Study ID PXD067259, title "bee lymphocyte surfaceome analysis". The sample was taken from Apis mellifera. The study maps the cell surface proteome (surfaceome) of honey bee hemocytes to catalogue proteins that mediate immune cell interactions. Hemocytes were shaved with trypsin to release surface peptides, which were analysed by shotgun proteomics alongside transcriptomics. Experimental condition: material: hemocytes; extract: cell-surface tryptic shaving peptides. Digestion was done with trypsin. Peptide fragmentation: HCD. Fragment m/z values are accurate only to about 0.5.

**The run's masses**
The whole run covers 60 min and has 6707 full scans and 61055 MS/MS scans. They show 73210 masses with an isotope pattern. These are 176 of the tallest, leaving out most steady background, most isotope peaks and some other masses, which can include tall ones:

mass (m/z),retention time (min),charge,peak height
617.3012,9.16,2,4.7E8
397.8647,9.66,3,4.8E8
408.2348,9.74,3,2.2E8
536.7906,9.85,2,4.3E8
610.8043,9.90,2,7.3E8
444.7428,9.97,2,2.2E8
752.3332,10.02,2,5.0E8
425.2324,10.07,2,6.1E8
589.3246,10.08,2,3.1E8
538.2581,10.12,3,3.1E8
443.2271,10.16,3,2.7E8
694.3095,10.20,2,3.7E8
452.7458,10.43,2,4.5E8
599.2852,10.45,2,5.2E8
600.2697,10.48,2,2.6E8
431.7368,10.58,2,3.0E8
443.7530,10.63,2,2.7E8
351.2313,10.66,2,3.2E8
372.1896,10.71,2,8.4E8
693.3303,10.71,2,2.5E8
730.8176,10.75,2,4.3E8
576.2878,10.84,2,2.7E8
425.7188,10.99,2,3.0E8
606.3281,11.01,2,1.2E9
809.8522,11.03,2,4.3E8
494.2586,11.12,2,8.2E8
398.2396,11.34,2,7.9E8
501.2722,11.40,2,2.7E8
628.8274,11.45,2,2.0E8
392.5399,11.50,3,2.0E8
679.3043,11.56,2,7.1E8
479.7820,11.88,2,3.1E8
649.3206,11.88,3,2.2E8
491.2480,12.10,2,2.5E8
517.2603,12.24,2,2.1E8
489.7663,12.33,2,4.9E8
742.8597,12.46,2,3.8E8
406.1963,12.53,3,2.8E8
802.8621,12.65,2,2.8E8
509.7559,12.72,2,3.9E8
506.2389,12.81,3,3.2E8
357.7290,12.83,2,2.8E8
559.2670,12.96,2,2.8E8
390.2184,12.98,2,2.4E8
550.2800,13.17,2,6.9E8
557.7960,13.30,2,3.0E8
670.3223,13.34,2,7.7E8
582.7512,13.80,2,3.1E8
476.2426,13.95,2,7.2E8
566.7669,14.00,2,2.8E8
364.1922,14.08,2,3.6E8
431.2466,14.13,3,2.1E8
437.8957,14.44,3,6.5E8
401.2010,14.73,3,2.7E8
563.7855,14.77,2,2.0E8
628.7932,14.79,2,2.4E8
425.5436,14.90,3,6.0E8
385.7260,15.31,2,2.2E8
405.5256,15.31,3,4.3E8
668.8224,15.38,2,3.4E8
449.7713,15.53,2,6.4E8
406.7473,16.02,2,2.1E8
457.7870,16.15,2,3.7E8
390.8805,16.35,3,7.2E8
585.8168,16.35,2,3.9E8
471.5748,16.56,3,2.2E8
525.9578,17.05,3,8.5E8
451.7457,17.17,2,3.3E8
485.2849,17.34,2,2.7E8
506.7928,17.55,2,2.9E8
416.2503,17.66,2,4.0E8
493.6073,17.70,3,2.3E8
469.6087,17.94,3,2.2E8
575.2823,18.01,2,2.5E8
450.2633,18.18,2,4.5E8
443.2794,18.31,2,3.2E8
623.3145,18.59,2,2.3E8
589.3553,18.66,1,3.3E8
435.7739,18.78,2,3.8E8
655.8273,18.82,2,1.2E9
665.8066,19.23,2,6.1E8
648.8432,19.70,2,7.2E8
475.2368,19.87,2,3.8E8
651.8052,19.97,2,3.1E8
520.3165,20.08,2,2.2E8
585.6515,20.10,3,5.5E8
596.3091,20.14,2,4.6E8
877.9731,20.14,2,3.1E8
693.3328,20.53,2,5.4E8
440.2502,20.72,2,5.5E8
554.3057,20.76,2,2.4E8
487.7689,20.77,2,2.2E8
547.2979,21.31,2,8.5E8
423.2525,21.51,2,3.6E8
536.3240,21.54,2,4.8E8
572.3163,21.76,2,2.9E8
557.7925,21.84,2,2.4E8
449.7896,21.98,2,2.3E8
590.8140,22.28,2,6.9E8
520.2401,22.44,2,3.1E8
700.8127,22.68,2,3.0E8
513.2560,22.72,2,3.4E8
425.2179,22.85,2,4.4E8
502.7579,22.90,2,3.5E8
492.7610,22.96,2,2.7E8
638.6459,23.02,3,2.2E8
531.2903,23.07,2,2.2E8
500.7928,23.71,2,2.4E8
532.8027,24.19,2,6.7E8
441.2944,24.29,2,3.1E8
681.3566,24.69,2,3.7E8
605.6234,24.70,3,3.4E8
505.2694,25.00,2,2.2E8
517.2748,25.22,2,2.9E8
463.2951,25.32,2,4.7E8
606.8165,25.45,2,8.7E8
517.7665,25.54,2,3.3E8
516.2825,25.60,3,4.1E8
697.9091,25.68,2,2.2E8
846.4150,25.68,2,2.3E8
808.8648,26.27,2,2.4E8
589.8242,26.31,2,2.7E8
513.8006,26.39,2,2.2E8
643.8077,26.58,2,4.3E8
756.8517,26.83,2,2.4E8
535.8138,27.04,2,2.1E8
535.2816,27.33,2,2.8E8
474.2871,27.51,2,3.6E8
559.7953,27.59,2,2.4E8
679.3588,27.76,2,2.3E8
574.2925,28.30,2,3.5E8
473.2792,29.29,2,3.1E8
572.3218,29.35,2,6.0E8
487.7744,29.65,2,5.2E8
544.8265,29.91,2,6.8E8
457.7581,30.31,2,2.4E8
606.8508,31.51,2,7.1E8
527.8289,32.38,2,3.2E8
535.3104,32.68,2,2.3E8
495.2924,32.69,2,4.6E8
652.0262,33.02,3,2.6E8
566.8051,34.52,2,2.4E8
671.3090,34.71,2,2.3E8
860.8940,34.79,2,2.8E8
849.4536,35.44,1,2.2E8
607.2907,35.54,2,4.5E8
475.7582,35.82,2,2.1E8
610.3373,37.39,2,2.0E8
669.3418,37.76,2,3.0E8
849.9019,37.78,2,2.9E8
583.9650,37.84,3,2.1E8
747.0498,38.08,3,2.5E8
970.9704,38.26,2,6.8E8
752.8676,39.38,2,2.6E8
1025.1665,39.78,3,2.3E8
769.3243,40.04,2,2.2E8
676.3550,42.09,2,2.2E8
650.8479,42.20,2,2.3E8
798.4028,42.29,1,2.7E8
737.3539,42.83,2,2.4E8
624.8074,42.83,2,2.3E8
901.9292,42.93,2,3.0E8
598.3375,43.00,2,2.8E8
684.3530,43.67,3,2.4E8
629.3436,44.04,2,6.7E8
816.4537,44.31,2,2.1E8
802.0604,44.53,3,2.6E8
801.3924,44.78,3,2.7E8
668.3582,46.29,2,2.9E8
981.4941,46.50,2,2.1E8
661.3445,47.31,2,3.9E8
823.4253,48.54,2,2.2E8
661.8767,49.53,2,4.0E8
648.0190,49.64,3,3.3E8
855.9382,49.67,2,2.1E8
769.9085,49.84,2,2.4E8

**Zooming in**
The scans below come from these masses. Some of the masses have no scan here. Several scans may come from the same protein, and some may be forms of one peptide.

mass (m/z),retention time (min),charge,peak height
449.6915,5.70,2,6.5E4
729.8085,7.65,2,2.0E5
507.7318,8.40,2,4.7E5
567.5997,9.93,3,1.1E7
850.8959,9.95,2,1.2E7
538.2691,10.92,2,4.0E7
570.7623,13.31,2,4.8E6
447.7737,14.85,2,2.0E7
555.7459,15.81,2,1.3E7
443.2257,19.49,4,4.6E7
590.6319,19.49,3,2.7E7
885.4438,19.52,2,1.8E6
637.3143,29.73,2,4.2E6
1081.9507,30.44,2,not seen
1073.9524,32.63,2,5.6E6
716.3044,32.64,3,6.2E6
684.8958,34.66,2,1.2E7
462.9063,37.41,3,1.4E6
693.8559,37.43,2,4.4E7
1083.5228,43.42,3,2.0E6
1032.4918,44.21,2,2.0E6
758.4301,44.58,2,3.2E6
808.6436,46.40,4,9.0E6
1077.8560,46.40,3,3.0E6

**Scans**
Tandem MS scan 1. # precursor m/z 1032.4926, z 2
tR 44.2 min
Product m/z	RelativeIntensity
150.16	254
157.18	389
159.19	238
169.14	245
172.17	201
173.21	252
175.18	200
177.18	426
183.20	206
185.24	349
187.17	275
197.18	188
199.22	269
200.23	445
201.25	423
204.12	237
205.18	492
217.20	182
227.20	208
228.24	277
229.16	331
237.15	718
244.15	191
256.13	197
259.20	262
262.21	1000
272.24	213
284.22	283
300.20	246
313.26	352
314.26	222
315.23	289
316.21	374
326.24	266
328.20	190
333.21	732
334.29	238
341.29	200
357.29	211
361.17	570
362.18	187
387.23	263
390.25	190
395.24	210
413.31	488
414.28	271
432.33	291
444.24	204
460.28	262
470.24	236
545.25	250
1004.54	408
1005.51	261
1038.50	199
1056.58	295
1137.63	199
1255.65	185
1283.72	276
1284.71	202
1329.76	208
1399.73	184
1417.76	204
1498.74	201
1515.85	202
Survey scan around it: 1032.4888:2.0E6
Top hit: GFGVVEYDHPVESVQAISM
Conf.: 99%
Explained peaks: y1 = 150.16; a2 = 177.18; b2-H2O = 187.17; b2 = 205.18; y2 = 237.15; b3-H2O = 244.15; b3 = 262.21; a4 or y3-NH3 = 333.21; b4 = 361.17; b4 isotope = 362.18; a5 = 432.33; b5 = 460.28; b9 = 1004.54; b9 isotope = 1005.51; b12 = 1329.76; b14 = 1515.85

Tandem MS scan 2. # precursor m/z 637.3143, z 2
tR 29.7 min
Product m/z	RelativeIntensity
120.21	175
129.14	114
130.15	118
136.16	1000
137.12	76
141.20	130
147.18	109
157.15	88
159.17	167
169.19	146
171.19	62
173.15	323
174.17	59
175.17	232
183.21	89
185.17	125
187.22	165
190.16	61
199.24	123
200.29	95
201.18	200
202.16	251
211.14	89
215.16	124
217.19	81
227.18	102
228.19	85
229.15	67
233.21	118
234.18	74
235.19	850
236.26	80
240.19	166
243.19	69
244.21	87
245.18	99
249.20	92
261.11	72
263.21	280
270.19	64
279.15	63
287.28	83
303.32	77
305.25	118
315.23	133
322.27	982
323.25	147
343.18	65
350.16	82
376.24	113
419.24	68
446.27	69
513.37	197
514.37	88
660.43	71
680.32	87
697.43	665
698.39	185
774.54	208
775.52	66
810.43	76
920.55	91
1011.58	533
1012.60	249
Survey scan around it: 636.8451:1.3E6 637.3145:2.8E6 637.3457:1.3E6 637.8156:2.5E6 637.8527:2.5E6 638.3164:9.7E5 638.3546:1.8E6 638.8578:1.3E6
Top hit: YVSNIPYDFR
Conf.: 99%
Explained peaks: Imm-F = 120.21; y1-H2O = 157.15; y1 = 175.17; a2 = 235.19; b2-H2O = 245.18; b2 = 263.21; y2-NH3 = 305.25; y2 or a3 = 322.27; b3 = 350.16; y3-H2O = 419.24; b4-H2O = 446.27; y5-NH3 = 680.32; y5 = 697.43; y5 isotope = 698.39; y6 = 810.43; y8 = 1011.58; y8 isotope = 1012.60

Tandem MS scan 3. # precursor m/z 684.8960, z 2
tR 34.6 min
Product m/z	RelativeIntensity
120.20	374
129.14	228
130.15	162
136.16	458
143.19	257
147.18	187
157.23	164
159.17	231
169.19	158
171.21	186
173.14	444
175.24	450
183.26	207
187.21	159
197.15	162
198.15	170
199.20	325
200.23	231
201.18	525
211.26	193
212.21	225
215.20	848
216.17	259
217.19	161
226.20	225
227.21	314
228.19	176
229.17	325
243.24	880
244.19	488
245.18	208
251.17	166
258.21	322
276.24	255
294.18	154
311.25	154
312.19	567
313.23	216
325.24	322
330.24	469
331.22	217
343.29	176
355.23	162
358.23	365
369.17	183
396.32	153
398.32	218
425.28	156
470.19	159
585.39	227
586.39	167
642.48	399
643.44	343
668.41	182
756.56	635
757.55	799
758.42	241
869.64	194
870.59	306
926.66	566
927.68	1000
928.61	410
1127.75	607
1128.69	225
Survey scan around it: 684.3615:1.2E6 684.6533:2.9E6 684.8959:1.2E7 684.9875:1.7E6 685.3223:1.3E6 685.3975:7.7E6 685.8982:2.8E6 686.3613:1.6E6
Top hit: LESLGINGPLVTR
Conf.: 99%
Explained peaks: y1-H2O = 157.23; y1 = 175.24; a2 = 215.20; b2 = 243.24; y2 = 276.24; b3-H2O = 312.19; b3 = 330.24; b4-H2O = 425.28; y5 = 585.39; y6 = 642.48; y7 = 756.56; y8 = 869.64; y9 = 926.66

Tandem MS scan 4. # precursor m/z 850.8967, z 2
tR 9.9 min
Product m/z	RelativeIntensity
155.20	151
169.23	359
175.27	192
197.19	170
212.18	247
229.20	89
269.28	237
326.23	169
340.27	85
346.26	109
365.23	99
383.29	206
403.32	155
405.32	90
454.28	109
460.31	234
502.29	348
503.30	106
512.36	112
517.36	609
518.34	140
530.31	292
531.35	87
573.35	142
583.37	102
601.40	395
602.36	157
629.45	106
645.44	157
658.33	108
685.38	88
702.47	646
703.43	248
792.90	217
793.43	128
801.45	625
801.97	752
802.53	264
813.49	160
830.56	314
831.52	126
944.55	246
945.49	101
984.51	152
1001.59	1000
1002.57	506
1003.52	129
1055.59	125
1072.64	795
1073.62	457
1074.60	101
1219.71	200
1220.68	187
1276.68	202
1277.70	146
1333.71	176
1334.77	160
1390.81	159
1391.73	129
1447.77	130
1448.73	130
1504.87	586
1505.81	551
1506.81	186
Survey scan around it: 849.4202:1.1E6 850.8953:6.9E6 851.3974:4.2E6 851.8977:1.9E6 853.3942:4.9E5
Top hit: VPGGGGGFAGNQGQGGGGNR
Conf.: 99%
Explained peaks: a2 = 169.23; y1 = 175.27; b2 = 197.19; a5 = 340.27; y3 = 346.26; y4 = 403.32; a7 = 454.28; y5 = 460.31; y6 = 517.36; y6 isotope = 518.34; a8 = 601.40; b8 = 629.45; y7 = 645.44; y8-NH3 = 685.38; y8 = 702.47; y8 isotope = 703.43; y19 2+ = 801.45; y9-NH3 = 813.49; y9 = 830.56; y9 isotope = 831.52; y10 = 944.55; y10 isotope = 945.49; y11-NH3 = 984.51; y11 = 1001.59; y11 isotope = 1002.57; y12-NH3 = 1055.59; y12 = 1072.64; y12 isotope = 1073.62; y13 = 1219.71; y13 isotope = 1220.68; y14 = 1276.68; y14 isotope = 1277.70; y15 = 1333.71; y15 isotope = 1334.77; y16 = 1390.81; y16 isotope = 1391.73; y17 = 1447.77; y17 isotope = 1448.73; y18 = 1504.87; y18 isotope = 1505.81

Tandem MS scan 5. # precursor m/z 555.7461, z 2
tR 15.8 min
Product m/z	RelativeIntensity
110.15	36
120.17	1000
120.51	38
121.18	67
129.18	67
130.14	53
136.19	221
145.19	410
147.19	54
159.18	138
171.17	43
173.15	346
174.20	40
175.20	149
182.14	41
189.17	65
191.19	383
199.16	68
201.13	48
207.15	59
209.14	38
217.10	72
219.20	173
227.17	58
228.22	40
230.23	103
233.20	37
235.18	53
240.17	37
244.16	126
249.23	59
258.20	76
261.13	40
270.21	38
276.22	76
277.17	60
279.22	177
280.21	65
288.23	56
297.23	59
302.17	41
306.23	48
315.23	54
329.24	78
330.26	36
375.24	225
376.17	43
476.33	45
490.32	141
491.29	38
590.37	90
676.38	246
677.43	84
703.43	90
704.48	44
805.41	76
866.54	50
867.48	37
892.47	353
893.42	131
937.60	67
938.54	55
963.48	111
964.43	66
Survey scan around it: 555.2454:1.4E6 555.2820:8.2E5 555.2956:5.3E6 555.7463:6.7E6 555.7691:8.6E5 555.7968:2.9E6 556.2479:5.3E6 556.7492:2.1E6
Top hit: FASEWDAER
Conf.: 99%
Explained peaks: Imm-W = 159.18; y1 = 175.20; a2 = 191.19; b2-H2O = 201.13; b2 = 219.20; b3-H2O = 288.23; b3 = 306.23; y3 = 375.24; y3 isotope = 376.17; y4 = 490.32; y4 isotope = 491.29; y5 = 676.38; y5 isotope = 677.43; y6 = 805.41; y7 = 892.47; y7 isotope = 893.42; y8 = 963.48; y8 isotope = 964.43

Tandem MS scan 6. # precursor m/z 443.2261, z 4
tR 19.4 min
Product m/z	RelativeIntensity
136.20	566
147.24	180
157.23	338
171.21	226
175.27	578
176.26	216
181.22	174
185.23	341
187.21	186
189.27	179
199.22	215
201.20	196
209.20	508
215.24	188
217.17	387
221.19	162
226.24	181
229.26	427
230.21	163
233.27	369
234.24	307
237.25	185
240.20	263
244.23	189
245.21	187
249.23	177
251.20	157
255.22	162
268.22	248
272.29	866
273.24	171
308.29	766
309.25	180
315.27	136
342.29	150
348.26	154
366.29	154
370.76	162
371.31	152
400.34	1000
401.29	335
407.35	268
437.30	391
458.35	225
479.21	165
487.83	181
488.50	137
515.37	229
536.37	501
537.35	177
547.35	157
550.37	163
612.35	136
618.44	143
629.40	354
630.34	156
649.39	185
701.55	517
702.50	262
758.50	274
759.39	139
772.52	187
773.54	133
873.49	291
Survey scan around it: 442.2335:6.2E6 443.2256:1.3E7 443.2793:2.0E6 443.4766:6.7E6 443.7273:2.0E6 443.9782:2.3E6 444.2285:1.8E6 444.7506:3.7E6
Top hit: VAHVELFTDENDKPR
Conf.: 99%
Explained peaks: y1-H2O = 157.23; b2 = 171.21; y1 = 175.27; y2-NH3 = 255.22; y2 = 272.29; b3 = 308.29; y5 2+ = 315.27; y3 = 400.34; y3 isotope = 401.29; b4 = 407.35; y7 2+ = 437.30; y8 2+ = 487.83; y4 = 515.37; b5 = 536.37; b5 isotope = 537.35; y5-NH3 = 612.35; y5 = 629.40; y5 isotope = 630.34; b6 = 649.39; y6 = 758.50; y6 isotope = 759.39; y7 = 873.49

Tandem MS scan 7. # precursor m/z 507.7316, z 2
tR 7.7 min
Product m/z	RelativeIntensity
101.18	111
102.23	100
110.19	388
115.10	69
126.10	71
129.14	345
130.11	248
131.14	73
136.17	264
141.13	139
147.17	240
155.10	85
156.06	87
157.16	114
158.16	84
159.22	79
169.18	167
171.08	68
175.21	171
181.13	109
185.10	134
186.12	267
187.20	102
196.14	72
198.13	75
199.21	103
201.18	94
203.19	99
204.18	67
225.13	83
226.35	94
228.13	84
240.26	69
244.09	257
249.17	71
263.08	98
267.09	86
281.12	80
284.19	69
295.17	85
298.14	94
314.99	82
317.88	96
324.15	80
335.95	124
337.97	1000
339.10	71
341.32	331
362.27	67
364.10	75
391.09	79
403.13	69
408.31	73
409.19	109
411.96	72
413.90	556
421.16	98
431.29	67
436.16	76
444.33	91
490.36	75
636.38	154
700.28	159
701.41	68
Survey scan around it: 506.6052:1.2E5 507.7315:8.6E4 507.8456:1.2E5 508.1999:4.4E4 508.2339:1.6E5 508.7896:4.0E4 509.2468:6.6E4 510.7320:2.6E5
Top hit: ANEPDM(ox)PPK
Conf.: 99%
Explained peaks: y1-H2O = 129.14; y1 = 147.17; b2-NH3 = 169.18; b2 = 186.12; y2 = 244.09; b3-NH3 = 298.14; b3 = 314.99; y3-NH3 = 324.15; y3 = 341.32; y6 = 700.28; y6 isotope = 701.41

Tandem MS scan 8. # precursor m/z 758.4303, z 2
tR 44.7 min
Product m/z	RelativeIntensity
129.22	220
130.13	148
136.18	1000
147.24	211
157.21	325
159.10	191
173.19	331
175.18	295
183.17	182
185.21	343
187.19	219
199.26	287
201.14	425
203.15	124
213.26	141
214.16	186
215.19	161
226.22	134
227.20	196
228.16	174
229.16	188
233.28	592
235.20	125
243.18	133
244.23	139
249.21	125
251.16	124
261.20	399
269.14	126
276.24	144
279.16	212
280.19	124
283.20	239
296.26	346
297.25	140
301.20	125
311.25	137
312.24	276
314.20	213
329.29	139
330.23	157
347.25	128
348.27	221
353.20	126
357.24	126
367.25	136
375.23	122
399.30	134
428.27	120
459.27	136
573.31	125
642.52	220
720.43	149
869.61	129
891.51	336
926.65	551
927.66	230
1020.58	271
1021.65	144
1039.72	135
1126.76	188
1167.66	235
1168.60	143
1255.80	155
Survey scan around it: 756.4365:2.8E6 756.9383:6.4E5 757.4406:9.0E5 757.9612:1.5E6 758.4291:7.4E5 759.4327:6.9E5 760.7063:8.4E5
Against scan 3, the neutral mass is about 147.07 Da heavier. The peaks in common include that scan's y1, y2, y6, y8 and y9.
Top hit: FLESLGINGPLVTR
Conf.: 99%
Explained peaks: y1-H2O = 157.21; y1 = 175.18; a2 = 233.28; b2-H2O = 243.18; b2 = 261.20; y2 = 276.24; y3-H2O = 357.24; y3 = 375.23; b4-H2O = 459.27; y6 = 642.52; y8 = 869.61; y9 = 926.65; y9 isotope = 927.66; y10 = 1039.72; y11 = 1126.76; y12 = 1255.80

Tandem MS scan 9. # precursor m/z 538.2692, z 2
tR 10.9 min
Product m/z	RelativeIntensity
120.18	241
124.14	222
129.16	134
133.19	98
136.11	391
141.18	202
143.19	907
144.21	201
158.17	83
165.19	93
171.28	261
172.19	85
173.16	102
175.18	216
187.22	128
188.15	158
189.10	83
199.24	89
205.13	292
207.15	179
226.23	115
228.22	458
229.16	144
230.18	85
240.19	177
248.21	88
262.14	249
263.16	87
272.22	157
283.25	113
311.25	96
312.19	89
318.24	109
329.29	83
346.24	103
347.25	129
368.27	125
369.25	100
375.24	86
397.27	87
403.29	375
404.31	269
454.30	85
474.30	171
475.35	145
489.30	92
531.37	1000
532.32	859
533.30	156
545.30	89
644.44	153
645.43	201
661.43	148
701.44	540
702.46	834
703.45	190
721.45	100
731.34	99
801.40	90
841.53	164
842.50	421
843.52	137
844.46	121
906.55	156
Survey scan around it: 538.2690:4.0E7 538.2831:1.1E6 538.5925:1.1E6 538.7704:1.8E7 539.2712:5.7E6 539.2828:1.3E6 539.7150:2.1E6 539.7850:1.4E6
Top hit: GIGM(ox)GLGAGGNR
Conf.: 99%
Explained peaks: a2 = 143.19; y1-NH3 = 158.17; b2 = 171.28; y1 = 175.18; b3 = 228.22; y2-NH3 = 272.22; y3 = 346.24; a4 = 347.25; b4 = 375.24; y4 = 403.29; y5 = 474.30; y6 = 531.37; b6 = 545.30; y7 = 644.44; y8 = 701.44

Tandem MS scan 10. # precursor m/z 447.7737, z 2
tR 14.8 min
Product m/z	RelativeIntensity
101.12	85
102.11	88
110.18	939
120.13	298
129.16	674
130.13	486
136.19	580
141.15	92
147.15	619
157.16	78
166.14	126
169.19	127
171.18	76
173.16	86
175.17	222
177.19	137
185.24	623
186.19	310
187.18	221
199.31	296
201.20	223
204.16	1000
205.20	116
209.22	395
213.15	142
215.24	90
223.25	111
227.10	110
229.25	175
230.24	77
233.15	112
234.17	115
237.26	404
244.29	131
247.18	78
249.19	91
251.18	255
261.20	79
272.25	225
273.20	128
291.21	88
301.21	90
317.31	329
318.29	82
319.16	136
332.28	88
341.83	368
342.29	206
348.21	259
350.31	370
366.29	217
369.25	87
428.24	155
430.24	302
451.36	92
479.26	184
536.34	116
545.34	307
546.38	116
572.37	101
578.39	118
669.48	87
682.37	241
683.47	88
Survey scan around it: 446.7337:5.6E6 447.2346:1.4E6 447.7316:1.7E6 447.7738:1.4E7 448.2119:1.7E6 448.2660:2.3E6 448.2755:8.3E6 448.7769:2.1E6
Top hit: VLHVELGK
Conf.: 99%
Explained peaks: Imm-H = 110.18; y1-H2O = 129.16; y1 = 147.15; a2 = 185.24; y2 = 204.16; b2 = 213.15; y3 = 317.31; b3-H2O = 332.28; y6 2+ = 341.83; b3 = 350.31; y4-H2O = 428.24; y5 = 545.34; y5 isotope = 546.38; b5 = 578.39; y6 = 682.37; y6 isotope = 683.47

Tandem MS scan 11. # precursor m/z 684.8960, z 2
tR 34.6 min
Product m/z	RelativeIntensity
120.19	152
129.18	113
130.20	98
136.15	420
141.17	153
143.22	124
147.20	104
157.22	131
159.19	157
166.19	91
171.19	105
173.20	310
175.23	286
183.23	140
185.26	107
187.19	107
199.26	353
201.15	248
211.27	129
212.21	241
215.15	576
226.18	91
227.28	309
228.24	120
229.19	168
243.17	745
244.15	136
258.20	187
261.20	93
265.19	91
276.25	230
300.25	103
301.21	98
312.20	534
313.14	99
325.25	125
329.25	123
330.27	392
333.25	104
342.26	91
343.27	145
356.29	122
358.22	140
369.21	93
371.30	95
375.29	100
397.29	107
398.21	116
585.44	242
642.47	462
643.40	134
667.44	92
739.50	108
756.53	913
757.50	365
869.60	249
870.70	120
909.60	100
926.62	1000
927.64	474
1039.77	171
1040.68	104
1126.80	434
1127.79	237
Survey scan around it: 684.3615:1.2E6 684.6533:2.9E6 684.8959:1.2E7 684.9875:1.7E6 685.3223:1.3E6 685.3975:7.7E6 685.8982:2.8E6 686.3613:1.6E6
The same precursor as scan 3 and at about the same time. Shared peaks include scan 3's b3, y1, y2, y5, y6, y7, y8 and y9.
Top hit: LESLGINGPLVTR
Conf.: 99%
Explained peaks: y1-H2O = 157.22; y1 = 175.23; a2 = 215.15; b2 = 243.17; y2-H2O = 258.20; y2 = 276.25; b3-H2O = 312.20; b3 = 330.27; y3 = 375.29; y5 = 585.44; y6 = 642.47; y6 isotope = 643.40; y7-NH3 = 739.50; y7 = 756.53; y7 isotope = 757.50; y8 = 869.60; y8 isotope = 870.70; y9-NH3 = 909.60; y9 = 926.62; y9 isotope = 927.64; y10 = 1039.77; y10 isotope = 1040.68; y11 = 1126.80; y11 isotope = 1127.79

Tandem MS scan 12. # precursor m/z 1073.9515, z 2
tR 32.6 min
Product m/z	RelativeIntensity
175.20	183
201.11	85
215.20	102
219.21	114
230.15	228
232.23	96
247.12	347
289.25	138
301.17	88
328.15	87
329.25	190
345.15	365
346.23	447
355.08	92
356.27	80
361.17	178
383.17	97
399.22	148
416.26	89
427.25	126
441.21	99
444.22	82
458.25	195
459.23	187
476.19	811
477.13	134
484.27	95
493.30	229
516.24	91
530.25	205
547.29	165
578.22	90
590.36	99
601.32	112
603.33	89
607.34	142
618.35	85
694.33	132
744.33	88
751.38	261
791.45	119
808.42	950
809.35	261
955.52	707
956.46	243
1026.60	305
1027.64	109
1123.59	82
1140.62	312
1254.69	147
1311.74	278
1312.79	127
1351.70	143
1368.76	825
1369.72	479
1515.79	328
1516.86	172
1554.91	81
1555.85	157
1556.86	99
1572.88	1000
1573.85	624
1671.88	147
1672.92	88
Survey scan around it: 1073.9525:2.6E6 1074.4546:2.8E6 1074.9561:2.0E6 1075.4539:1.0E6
Top hit: MDNDVGFGGNNAFGGSNFGGGR
Conf.: 99%
Explained peaks: y1 = 175.20; y2-NH3 = 215.20; a2 = 219.21; y2 = 232.23; b2 = 247.12; y3 = 289.25; y4-NH3 = 329.25; y4 = 346.23; b3 = 361.17; b4-H2O = 458.25; b4 = 476.19; b4 isotope = 477.13; y5 = 493.30; a5 = 547.29; y6-NH3 = 590.36; y6 = 607.34; y7 = 694.33; y8 = 751.38; y9-NH3 = 791.45; y9 = 808.42; y9 isotope = 809.35; y10 = 955.52; y10 isotope = 956.46; y11 = 1026.60; y11 isotope = 1027.64; y12-NH3 = 1123.59; y12 = 1140.62; y13 = 1254.69; y14 = 1311.74; y14 isotope = 1312.79; y15-NH3 = 1351.70; y15 = 1368.76; y15 isotope = 1369.72; y16 = 1515.79; y16 isotope = 1516.86; y17 = 1572.88; y17 isotope = 1573.85; y18 = 1671.88; y18 isotope = 1672.92

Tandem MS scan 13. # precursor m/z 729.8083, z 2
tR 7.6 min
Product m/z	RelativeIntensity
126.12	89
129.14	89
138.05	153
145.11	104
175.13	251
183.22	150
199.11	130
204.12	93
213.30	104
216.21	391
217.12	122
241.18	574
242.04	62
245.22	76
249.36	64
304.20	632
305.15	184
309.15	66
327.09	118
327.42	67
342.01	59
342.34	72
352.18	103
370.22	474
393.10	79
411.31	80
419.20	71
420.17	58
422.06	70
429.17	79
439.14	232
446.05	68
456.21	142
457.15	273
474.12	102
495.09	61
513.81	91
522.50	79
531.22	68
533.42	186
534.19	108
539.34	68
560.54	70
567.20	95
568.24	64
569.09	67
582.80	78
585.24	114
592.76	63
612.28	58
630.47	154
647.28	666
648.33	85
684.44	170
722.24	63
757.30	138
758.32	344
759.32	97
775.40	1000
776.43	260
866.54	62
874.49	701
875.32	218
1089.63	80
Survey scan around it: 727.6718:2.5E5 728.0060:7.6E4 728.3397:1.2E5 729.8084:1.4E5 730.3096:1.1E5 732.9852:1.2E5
Top hit: (pyro)-QEESQVQNNDER
Conf.: 99%
Explained peaks: y1 = 175.13; b2 = 241.18; y2 = 304.20; a3 = 342.34; b3-H2O = 352.18; b3 = 370.22; y3 = 419.20; a4 = 429.17; b4-H2O = 439.14; b4 = 457.15; y4 = 533.42; b5-H2O = 567.20; b5 = 585.24; y5 = 647.28; y5 isotope = 648.33; b6 = 684.44; y6-H2O = 757.30; y6-NH3 = 758.32; y6-NH3 isotope = 759.32; y6 = 775.40; y6 isotope = 776.43; y7 = 874.49; y7 isotope = 875.32; y9 = 1089.63

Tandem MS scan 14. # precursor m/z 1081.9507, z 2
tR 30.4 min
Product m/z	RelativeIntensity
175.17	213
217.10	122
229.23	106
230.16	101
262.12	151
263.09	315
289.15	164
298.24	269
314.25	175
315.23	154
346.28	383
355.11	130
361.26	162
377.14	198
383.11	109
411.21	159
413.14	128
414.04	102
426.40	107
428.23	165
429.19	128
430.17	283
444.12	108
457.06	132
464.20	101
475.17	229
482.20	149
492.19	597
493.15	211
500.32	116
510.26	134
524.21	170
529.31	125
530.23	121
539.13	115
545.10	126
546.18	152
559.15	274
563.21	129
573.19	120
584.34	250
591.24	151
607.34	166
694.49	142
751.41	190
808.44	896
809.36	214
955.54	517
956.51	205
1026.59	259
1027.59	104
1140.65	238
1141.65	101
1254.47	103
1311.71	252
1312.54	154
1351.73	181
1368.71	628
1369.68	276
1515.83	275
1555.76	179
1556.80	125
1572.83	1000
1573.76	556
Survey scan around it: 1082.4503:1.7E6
Compared with scan 12, this peptide measures about 16.00 Da heavier. Recurring here: scan 12's y9, y10, y11, y12, y14, y15, y16 and y17. Shifted by that mass: that scan's b2 to 263.09, b3 to 377.14, b4 to 492.19.
Top hit: M(ox)DNDVGFGGNNAFGGSNFGGGR
Conf.: 99%
Explained peaks: y1 = 175.17; b2 = 263.09; y3 = 289.15; y4 = 346.28; b3 = 377.14; a4 = 464.20; b4-NH3 = 475.17; b4 = 492.19; b4 isotope = 493.15; a5 = 563.21; b5-H2O = 573.19; b5 = 591.24; y6 = 607.34; y7 = 694.49; y8 = 751.41; y9 = 808.44; y9 isotope = 809.36; y10 = 955.54; y10 isotope = 956.51; y11 = 1026.59; y11 isotope = 1027.59; y12 = 1140.65; y12 isotope = 1141.65; y14 = 1311.71; y14 isotope = 1312.54; y15 = 1368.71; y15 isotope = 1369.68; y16 = 1515.83; y17-NH3 = 1555.76; y17-NH3 isotope = 1556.80; y17 = 1572.83; y17 isotope = 1573.76

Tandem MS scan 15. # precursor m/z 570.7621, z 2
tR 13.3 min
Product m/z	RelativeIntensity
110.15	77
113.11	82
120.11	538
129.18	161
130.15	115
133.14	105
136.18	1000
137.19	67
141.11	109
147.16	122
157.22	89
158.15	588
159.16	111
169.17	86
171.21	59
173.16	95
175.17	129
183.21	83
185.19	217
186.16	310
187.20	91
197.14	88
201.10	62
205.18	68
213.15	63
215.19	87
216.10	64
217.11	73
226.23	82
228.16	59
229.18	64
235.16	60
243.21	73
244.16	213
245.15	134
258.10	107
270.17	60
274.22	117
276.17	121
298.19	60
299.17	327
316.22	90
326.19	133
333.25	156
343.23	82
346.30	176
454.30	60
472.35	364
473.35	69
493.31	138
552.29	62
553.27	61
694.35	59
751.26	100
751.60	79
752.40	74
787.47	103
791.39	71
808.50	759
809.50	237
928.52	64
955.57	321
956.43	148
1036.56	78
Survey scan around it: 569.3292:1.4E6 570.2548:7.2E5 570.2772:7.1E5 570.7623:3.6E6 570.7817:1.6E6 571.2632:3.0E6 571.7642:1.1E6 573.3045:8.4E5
Compared with scan 12, this peptide measures about 1006.38 Da lighter. The peaks in common include scan 12's y1, y4, y5, y7, y9 and y10.
Top hit: NAFGGSNFGGGR
Conf.: 99%
Explained peaks: Imm-F = 120.11; y1-H2O = 157.22; a2 = 158.15; b2-NH3 = 169.17; y1 = 175.17; b2 = 186.16; y2-NH3 = 215.19; b3-NH3 = 316.22; b3 = 333.25; y4 = 346.30; y5 = 493.31; y7 = 694.35; y9-NH3 = 791.39; y9 = 808.50; y9 isotope = 809.50; y10 = 955.57; y10 isotope = 956.43

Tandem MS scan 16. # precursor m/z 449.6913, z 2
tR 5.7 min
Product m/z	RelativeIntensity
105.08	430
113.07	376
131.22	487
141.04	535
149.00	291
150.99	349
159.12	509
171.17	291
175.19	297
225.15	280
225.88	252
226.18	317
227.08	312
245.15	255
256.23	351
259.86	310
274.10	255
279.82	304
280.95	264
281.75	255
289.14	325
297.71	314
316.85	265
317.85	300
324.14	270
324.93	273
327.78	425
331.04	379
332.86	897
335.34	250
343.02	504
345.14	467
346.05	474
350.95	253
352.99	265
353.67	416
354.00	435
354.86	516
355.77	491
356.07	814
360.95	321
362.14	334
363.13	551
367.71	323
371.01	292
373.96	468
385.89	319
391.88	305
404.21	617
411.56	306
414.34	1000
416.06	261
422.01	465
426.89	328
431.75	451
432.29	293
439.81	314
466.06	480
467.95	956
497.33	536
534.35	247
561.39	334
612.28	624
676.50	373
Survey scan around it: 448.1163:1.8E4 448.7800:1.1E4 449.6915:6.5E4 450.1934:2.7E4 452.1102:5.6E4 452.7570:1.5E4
Top hit: not identified

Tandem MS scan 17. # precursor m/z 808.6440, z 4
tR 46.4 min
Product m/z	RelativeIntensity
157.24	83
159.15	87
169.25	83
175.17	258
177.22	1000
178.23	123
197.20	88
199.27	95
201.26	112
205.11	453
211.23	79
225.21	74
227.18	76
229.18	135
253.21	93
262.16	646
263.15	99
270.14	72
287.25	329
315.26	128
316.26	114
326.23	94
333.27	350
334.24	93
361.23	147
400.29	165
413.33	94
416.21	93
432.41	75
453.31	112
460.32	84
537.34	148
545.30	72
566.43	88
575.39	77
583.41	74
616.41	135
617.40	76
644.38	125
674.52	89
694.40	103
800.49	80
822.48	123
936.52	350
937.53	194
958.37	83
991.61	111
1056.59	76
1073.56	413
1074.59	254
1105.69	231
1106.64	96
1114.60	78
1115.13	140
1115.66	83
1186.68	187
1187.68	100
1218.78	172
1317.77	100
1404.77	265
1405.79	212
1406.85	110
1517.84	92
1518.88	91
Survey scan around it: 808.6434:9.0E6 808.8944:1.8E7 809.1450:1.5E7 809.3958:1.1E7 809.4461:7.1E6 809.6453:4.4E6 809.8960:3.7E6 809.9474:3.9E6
Relative to scan 1, the neutral mass is about 1167.58 Da heavier. Recurring here: that scan's b2, b3, b4 and b5. Moved by the same mass: scan 1's y1 to 1317.77 (y10 here), y2 to 1404.77 (y11 here).
Top hit: GFGVVEYDHPVESVQAISMLHNQQLYDR
Conf.: 99%
Explained peaks: y1-H2O = 157.24; y1 = 175.17; a2 = 177.22; b2 = 205.11; y3 2+ = 227.18; b3 = 262.16; a4 = 333.27; b4 = 361.23; a5 = 432.41; y3 = 453.31; b5 = 460.32; y8 2+ = 537.34; y4 = 566.43; y5 = 694.40; y6 = 822.48; y7 = 936.52; y7 isotope = 937.53; y8-NH3 = 1056.59; y8 = 1073.56; y8 isotope = 1074.59; y19-H2O 2+ = 1105.69; y19 2+ = 1114.60; y9 = 1186.68; y9 isotope = 1187.68; y10 = 1317.77; y11 = 1404.77; y11 isotope = 1405.79; y12 = 1517.84; y12 isotope = 1518.88

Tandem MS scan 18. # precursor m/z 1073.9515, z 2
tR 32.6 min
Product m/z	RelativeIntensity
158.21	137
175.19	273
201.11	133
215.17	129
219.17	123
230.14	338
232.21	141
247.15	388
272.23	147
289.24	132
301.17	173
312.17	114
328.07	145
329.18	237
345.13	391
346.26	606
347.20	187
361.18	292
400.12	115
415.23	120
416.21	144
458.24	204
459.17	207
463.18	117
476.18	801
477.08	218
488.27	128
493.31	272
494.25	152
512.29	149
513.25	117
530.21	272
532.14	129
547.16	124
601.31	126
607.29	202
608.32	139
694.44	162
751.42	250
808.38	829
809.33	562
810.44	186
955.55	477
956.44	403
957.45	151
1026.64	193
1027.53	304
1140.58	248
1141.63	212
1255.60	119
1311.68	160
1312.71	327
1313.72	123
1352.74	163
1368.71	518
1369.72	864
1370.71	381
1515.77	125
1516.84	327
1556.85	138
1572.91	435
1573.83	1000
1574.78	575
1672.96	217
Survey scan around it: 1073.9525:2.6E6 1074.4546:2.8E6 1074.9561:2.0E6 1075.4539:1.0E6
Same precursor as scan 12 and at about the same time. Shared peaks include that scan's y9, y10, y11, y12, y14, y15, y16 and y17.
Top hit: MDNDVGFGGNNAFGGSNFGGGR
Conf.: 99%
Explained peaks: y1-NH3 = 158.21; y1 = 175.19; y2-NH3 = 215.17; a2 = 219.17; y2 = 232.21; b2 = 247.15; y3-NH3 = 272.23; y3 = 289.24; y4-NH3 = 329.18; y4 = 346.26; b3 = 361.18; b4-H2O = 458.24; b4-NH3 = 459.17; b4 = 476.18; b4 isotope = 477.08; y5 = 493.31; y6 = 607.29; y7 = 694.44; y8 = 751.42; y9 = 808.38; y10 = 955.55; y11 = 1026.64; y12 = 1140.58; y12 isotope = 1141.63; y14 = 1311.68; y15 = 1368.71; y16 = 1515.77; y17 = 1572.91

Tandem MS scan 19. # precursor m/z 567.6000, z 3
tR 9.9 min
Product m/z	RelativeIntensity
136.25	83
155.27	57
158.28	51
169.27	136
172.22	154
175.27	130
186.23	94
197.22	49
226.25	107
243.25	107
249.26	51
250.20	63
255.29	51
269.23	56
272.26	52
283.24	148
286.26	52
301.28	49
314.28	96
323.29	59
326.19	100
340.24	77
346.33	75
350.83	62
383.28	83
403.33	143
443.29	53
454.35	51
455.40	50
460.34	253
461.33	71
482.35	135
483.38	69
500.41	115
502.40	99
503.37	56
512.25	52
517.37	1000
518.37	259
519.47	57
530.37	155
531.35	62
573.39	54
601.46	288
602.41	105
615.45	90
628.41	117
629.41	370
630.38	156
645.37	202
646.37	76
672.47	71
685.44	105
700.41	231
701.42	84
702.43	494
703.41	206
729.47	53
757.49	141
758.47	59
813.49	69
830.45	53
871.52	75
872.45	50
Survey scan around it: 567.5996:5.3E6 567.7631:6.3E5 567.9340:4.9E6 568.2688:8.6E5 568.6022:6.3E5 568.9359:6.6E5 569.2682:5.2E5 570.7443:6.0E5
The same neutral mass as scan 4, in a different charge state and at about the same time. The peaks in common include scan 4's y1, y3, y4, y5, y6, y7, y8 and y9.
Top hit: VPGGGGGFAGNQGQGGGGNR
Conf.: 99%
Explained peaks: y1-NH3 = 158.28; a2 = 169.27; y1 = 175.27; b2 = 197.22; a3 = 226.25; y2-NH3 = 272.26; a4 = 283.24; y7 2+ = 323.29; y3 = 346.33; y4 = 403.33; y5-NH3 = 443.29; a7 = 454.35; y5 = 460.34; y5 isotope = 461.33; b7 = 482.35; b12 2+ or y6-NH3 = 500.41; y6 = 517.37; y6 isotope = 518.37; y7-NH3 = 628.41; b8 = 629.41; b8 isotope = 630.38; y7 = 645.37; y7 isotope = 646.37; a9 = 672.47; y8-NH3 = 685.44; b9 = 700.41; b9 isotope = 701.42; y8 = 702.43; y8 isotope = 703.41; b10 = 757.49; b10 isotope = 758.47; y9-NH3 = 813.49; y9 = 830.45; b11 = 871.52; b11 isotope = 872.45

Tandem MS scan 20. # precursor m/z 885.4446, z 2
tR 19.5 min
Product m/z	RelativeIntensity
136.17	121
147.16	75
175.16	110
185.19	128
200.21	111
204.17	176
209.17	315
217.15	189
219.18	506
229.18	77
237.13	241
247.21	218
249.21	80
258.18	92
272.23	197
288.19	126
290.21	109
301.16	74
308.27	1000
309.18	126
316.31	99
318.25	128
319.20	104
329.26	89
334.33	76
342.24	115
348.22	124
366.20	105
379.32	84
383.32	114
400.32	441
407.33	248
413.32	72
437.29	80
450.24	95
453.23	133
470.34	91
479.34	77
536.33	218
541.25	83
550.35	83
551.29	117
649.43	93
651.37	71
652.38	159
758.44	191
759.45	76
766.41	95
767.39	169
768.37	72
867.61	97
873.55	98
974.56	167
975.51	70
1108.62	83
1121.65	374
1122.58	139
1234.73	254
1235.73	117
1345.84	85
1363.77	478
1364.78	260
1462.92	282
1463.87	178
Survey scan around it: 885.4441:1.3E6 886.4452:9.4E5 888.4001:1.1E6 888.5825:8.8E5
Same neutral mass as scan 6, in a different charge state and at about the same time. The peaks in common include that scan's b5, b6, y1, y2, y3, y6, y7 and y7 2+.
Top hit: VAHVELFTDENDKPR
Conf.: 99%
Explained peaks: y1 = 175.16; y2 = 272.23; b3-H2O = 290.21; b3 = 308.27; a4 = 379.32; y3-NH3 = 383.32; y3 = 400.32; b4 = 407.33; y7 2+ = 437.29; b5 = 536.33; b6 = 649.43; y6 = 758.44; y6 isotope = 759.45; y7 = 873.55; y8 = 974.56; y8 isotope = 975.51; y9 = 1121.65; y9 isotope = 1122.58; y10 = 1234.73; y10 isotope = 1235.73; y11 = 1363.77; y11 isotope = 1364.78; y12 = 1462.92; y12 isotope = 1463.87

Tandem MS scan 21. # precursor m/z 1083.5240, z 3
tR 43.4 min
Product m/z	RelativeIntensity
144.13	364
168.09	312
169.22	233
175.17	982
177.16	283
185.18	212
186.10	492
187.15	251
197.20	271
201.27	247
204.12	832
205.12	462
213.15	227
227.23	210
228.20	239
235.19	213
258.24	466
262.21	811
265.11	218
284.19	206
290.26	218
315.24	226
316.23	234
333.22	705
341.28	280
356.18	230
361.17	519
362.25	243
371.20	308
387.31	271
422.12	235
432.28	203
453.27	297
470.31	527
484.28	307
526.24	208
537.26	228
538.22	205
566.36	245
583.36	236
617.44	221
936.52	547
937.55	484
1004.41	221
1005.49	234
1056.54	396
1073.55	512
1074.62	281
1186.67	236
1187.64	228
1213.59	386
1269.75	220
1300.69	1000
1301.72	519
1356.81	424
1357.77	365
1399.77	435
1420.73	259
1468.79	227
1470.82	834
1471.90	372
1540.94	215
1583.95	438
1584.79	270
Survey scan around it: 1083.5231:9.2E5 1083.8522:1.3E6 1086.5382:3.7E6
Top hit: GFGVVEYDHPVESVQAISM(ox)LHNQQLYDR selected as M+1
Conf.: 90%
Explained peaks: y1 = 175.17; a2 = 177.16; y3 2+ = 227.23; b3 = 262.21; y2 = 290.26; b4 = 361.17; a5 = 432.28; y3 = 453.27; y8 2+ = 537.26; y4 = 566.36; y7 = 936.52; b9 = 1004.41; y8-NH3 = 1056.54; y8 = 1073.55; y8 isotope = 1074.62; y9 = 1186.67; b22 2+ = 1213.59; y11 = 1420.73; b26-H2O 2+ = 1470.82

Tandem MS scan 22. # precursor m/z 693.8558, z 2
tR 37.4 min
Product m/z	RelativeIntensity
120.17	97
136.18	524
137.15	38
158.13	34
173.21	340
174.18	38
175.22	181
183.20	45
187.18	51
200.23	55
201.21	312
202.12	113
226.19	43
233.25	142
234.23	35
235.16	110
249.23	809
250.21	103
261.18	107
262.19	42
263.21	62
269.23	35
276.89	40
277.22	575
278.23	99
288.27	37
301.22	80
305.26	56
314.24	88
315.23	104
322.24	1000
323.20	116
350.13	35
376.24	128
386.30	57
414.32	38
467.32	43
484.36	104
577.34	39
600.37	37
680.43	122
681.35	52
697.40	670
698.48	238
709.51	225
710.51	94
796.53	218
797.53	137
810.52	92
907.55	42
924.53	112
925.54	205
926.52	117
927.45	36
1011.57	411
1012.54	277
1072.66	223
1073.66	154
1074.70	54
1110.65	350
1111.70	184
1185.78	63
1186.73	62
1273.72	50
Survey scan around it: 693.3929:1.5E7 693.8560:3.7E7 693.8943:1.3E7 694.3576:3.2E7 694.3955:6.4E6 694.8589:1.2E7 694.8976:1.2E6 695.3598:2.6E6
Relative to scan 2, the neutral mass is about 113.08 Da heavier. The peaks in common include that scan's y1, y5, y6 and y8. Shifted by that mass: that scan's b2 to 376.24 (b3 here).
Top hit: IYVSNIPYDFR
Conf.: 99%
Explained peaks: Imm-F = 120.17; Imm-Y = 136.18; y1-NH3 = 158.13; y1 = 175.22; a2 = 249.23; b2 = 277.22; y2-NH3 = 305.26; y2 = 322.24; b3 = 376.24; b5 = 577.34; y4 = 600.37; y5-NH3 = 680.43; y5-NH3 isotope = 681.35; y5 = 697.40; y5 isotope = 698.48; y6 = 810.52; y7-NH3 = 907.55; y7 = 924.53; y8 = 1011.57; y8 isotope = 1012.54; y9 = 1110.65; y9 isotope = 1111.70; y10 = 1273.72

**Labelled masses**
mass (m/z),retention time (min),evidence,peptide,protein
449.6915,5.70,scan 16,unlabelled,-
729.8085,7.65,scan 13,(pyro)-QEESQVQNNDER,Heterogeneous nuclear ribonucleoprotein M isoform X1 (A0A7M7GYP7)
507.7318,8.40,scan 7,ANEPDM(ox)PPK,Heterogeneous nuclear ribonucleoprotein M isoform X1 (A0A7M7GYP7)
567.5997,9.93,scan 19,VPGGGGGFAGNQGQGGGGNR,Heterogeneous nuclear ribonucleoprotein M isoform X1 (A0A7M7GYP7)
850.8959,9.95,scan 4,VPGGGGGFAGNQGQGGGGNR,Heterogeneous nuclear ribonucleoprotein M isoform X1 (A0A7M7GYP7)
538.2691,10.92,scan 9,GIGM(ox)GLGAGGNR,Heterogeneous nuclear ribonucleoprotein M isoform X1 (A0A7M7GYP7)
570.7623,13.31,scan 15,NAFGGSNFGGGR,Heterogeneous nuclear ribonucleoprotein M isoform X1 (A0A7M7GYP7)
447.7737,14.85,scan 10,VLHVELGK,Heterogeneous nuclear ribonucleoprotein M isoform X1 (A0A7M7GYP7)
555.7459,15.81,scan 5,FASEWDAER,Heterogeneous nuclear ribonucleoprotein M isoform X1 (A0A7M7GYP7)
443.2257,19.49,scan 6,VAHVELFTDENDKPR,Heterogeneous nuclear ribonucleoprotein M isoform X1 (A0A7M7GYP7)
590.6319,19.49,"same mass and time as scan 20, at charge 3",VAHVELFTDENDKPR,Heterogeneous nuclear ribonucleoprotein M isoform X1 (A0A7M7GYP7)
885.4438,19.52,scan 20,VAHVELFTDENDKPR,Heterogeneous nuclear ribonucleoprotein M isoform X1 (A0A7M7GYP7)
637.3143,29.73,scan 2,YVSNIPYDFR,Heterogeneous nuclear ribonucleoprotein M isoform X1 (A0A7M7GYP7)
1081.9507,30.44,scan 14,M(ox)DNDVGFGGNNAFGGSNFGGGR,Heterogeneous nuclear ribonucleoprotein M isoform X1 (A0A7M7GYP7)
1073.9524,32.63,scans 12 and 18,MDNDVGFGGNNAFGGSNFGGGR,Heterogeneous nuclear ribonucleoprotein M isoform X1 (A0A7M7GYP7)
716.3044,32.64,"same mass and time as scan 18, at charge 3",MDNDVGFGGNNAFGGSNFGGGR,Heterogeneous nuclear ribonucleoprotein M isoform X1 (A0A7M7GYP7)
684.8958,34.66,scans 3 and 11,LESLGINGPLVTR,Heterogeneous nuclear ribonucleoprotein M isoform X1 (A0A7M7GYP7)
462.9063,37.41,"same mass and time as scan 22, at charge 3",IYVSNIPYDFR,Heterogeneous nuclear ribonucleoprotein M isoform X1 (A0A7M7GYP7)
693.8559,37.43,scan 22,IYVSNIPYDFR,Heterogeneous nuclear ribonucleoprotein M isoform X1 (A0A7M7GYP7)
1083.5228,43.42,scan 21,GFGVVEYDHPVESVQAISM(ox)LHNQQLYDR selected as M+1,Heterogeneous nuclear ribonucleoprotein M isoform X1 (A0A7M7GYP7)
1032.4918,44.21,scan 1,GFGVVEYDHPVESVQAISM,Heterogeneous nuclear ribonucleoprotein M isoform X1 (A0A7M7GYP7)
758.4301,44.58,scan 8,FLESLGINGPLVTR,Heterogeneous nuclear ribonucleoprotein M isoform X1 (A0A7M7GYP7)
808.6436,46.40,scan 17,GFGVVEYDHPVESVQAISMLHNQQLYDR,Heterogeneous nuclear ribonucleoprotein M isoform X1 (A0A7M7GYP7)
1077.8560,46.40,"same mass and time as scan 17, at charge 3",GFGVVEYDHPVESVQAISMLHNQQLYDR,Heterogeneous nuclear ribonucleoprotein M isoform X1 (A0A7M7GYP7)

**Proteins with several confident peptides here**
- Scans 1, 2, 3, 4, 5, 6, 7, 8, 9, 10, 11, 12, 13, 14, 15, 17, 18, 19, 20, 21 and 22: 15 peptides of Heterogeneous nuclear ribonucleoprotein M isoform X1 (LOC411969, A0A7M7GYP7). These scans cover residues 4-15, 57-67, 82-96, 206-219, 244-251, 259-286, 295-303, 310-321, 441-462, 476-495 and 547-555 of its 575 residues.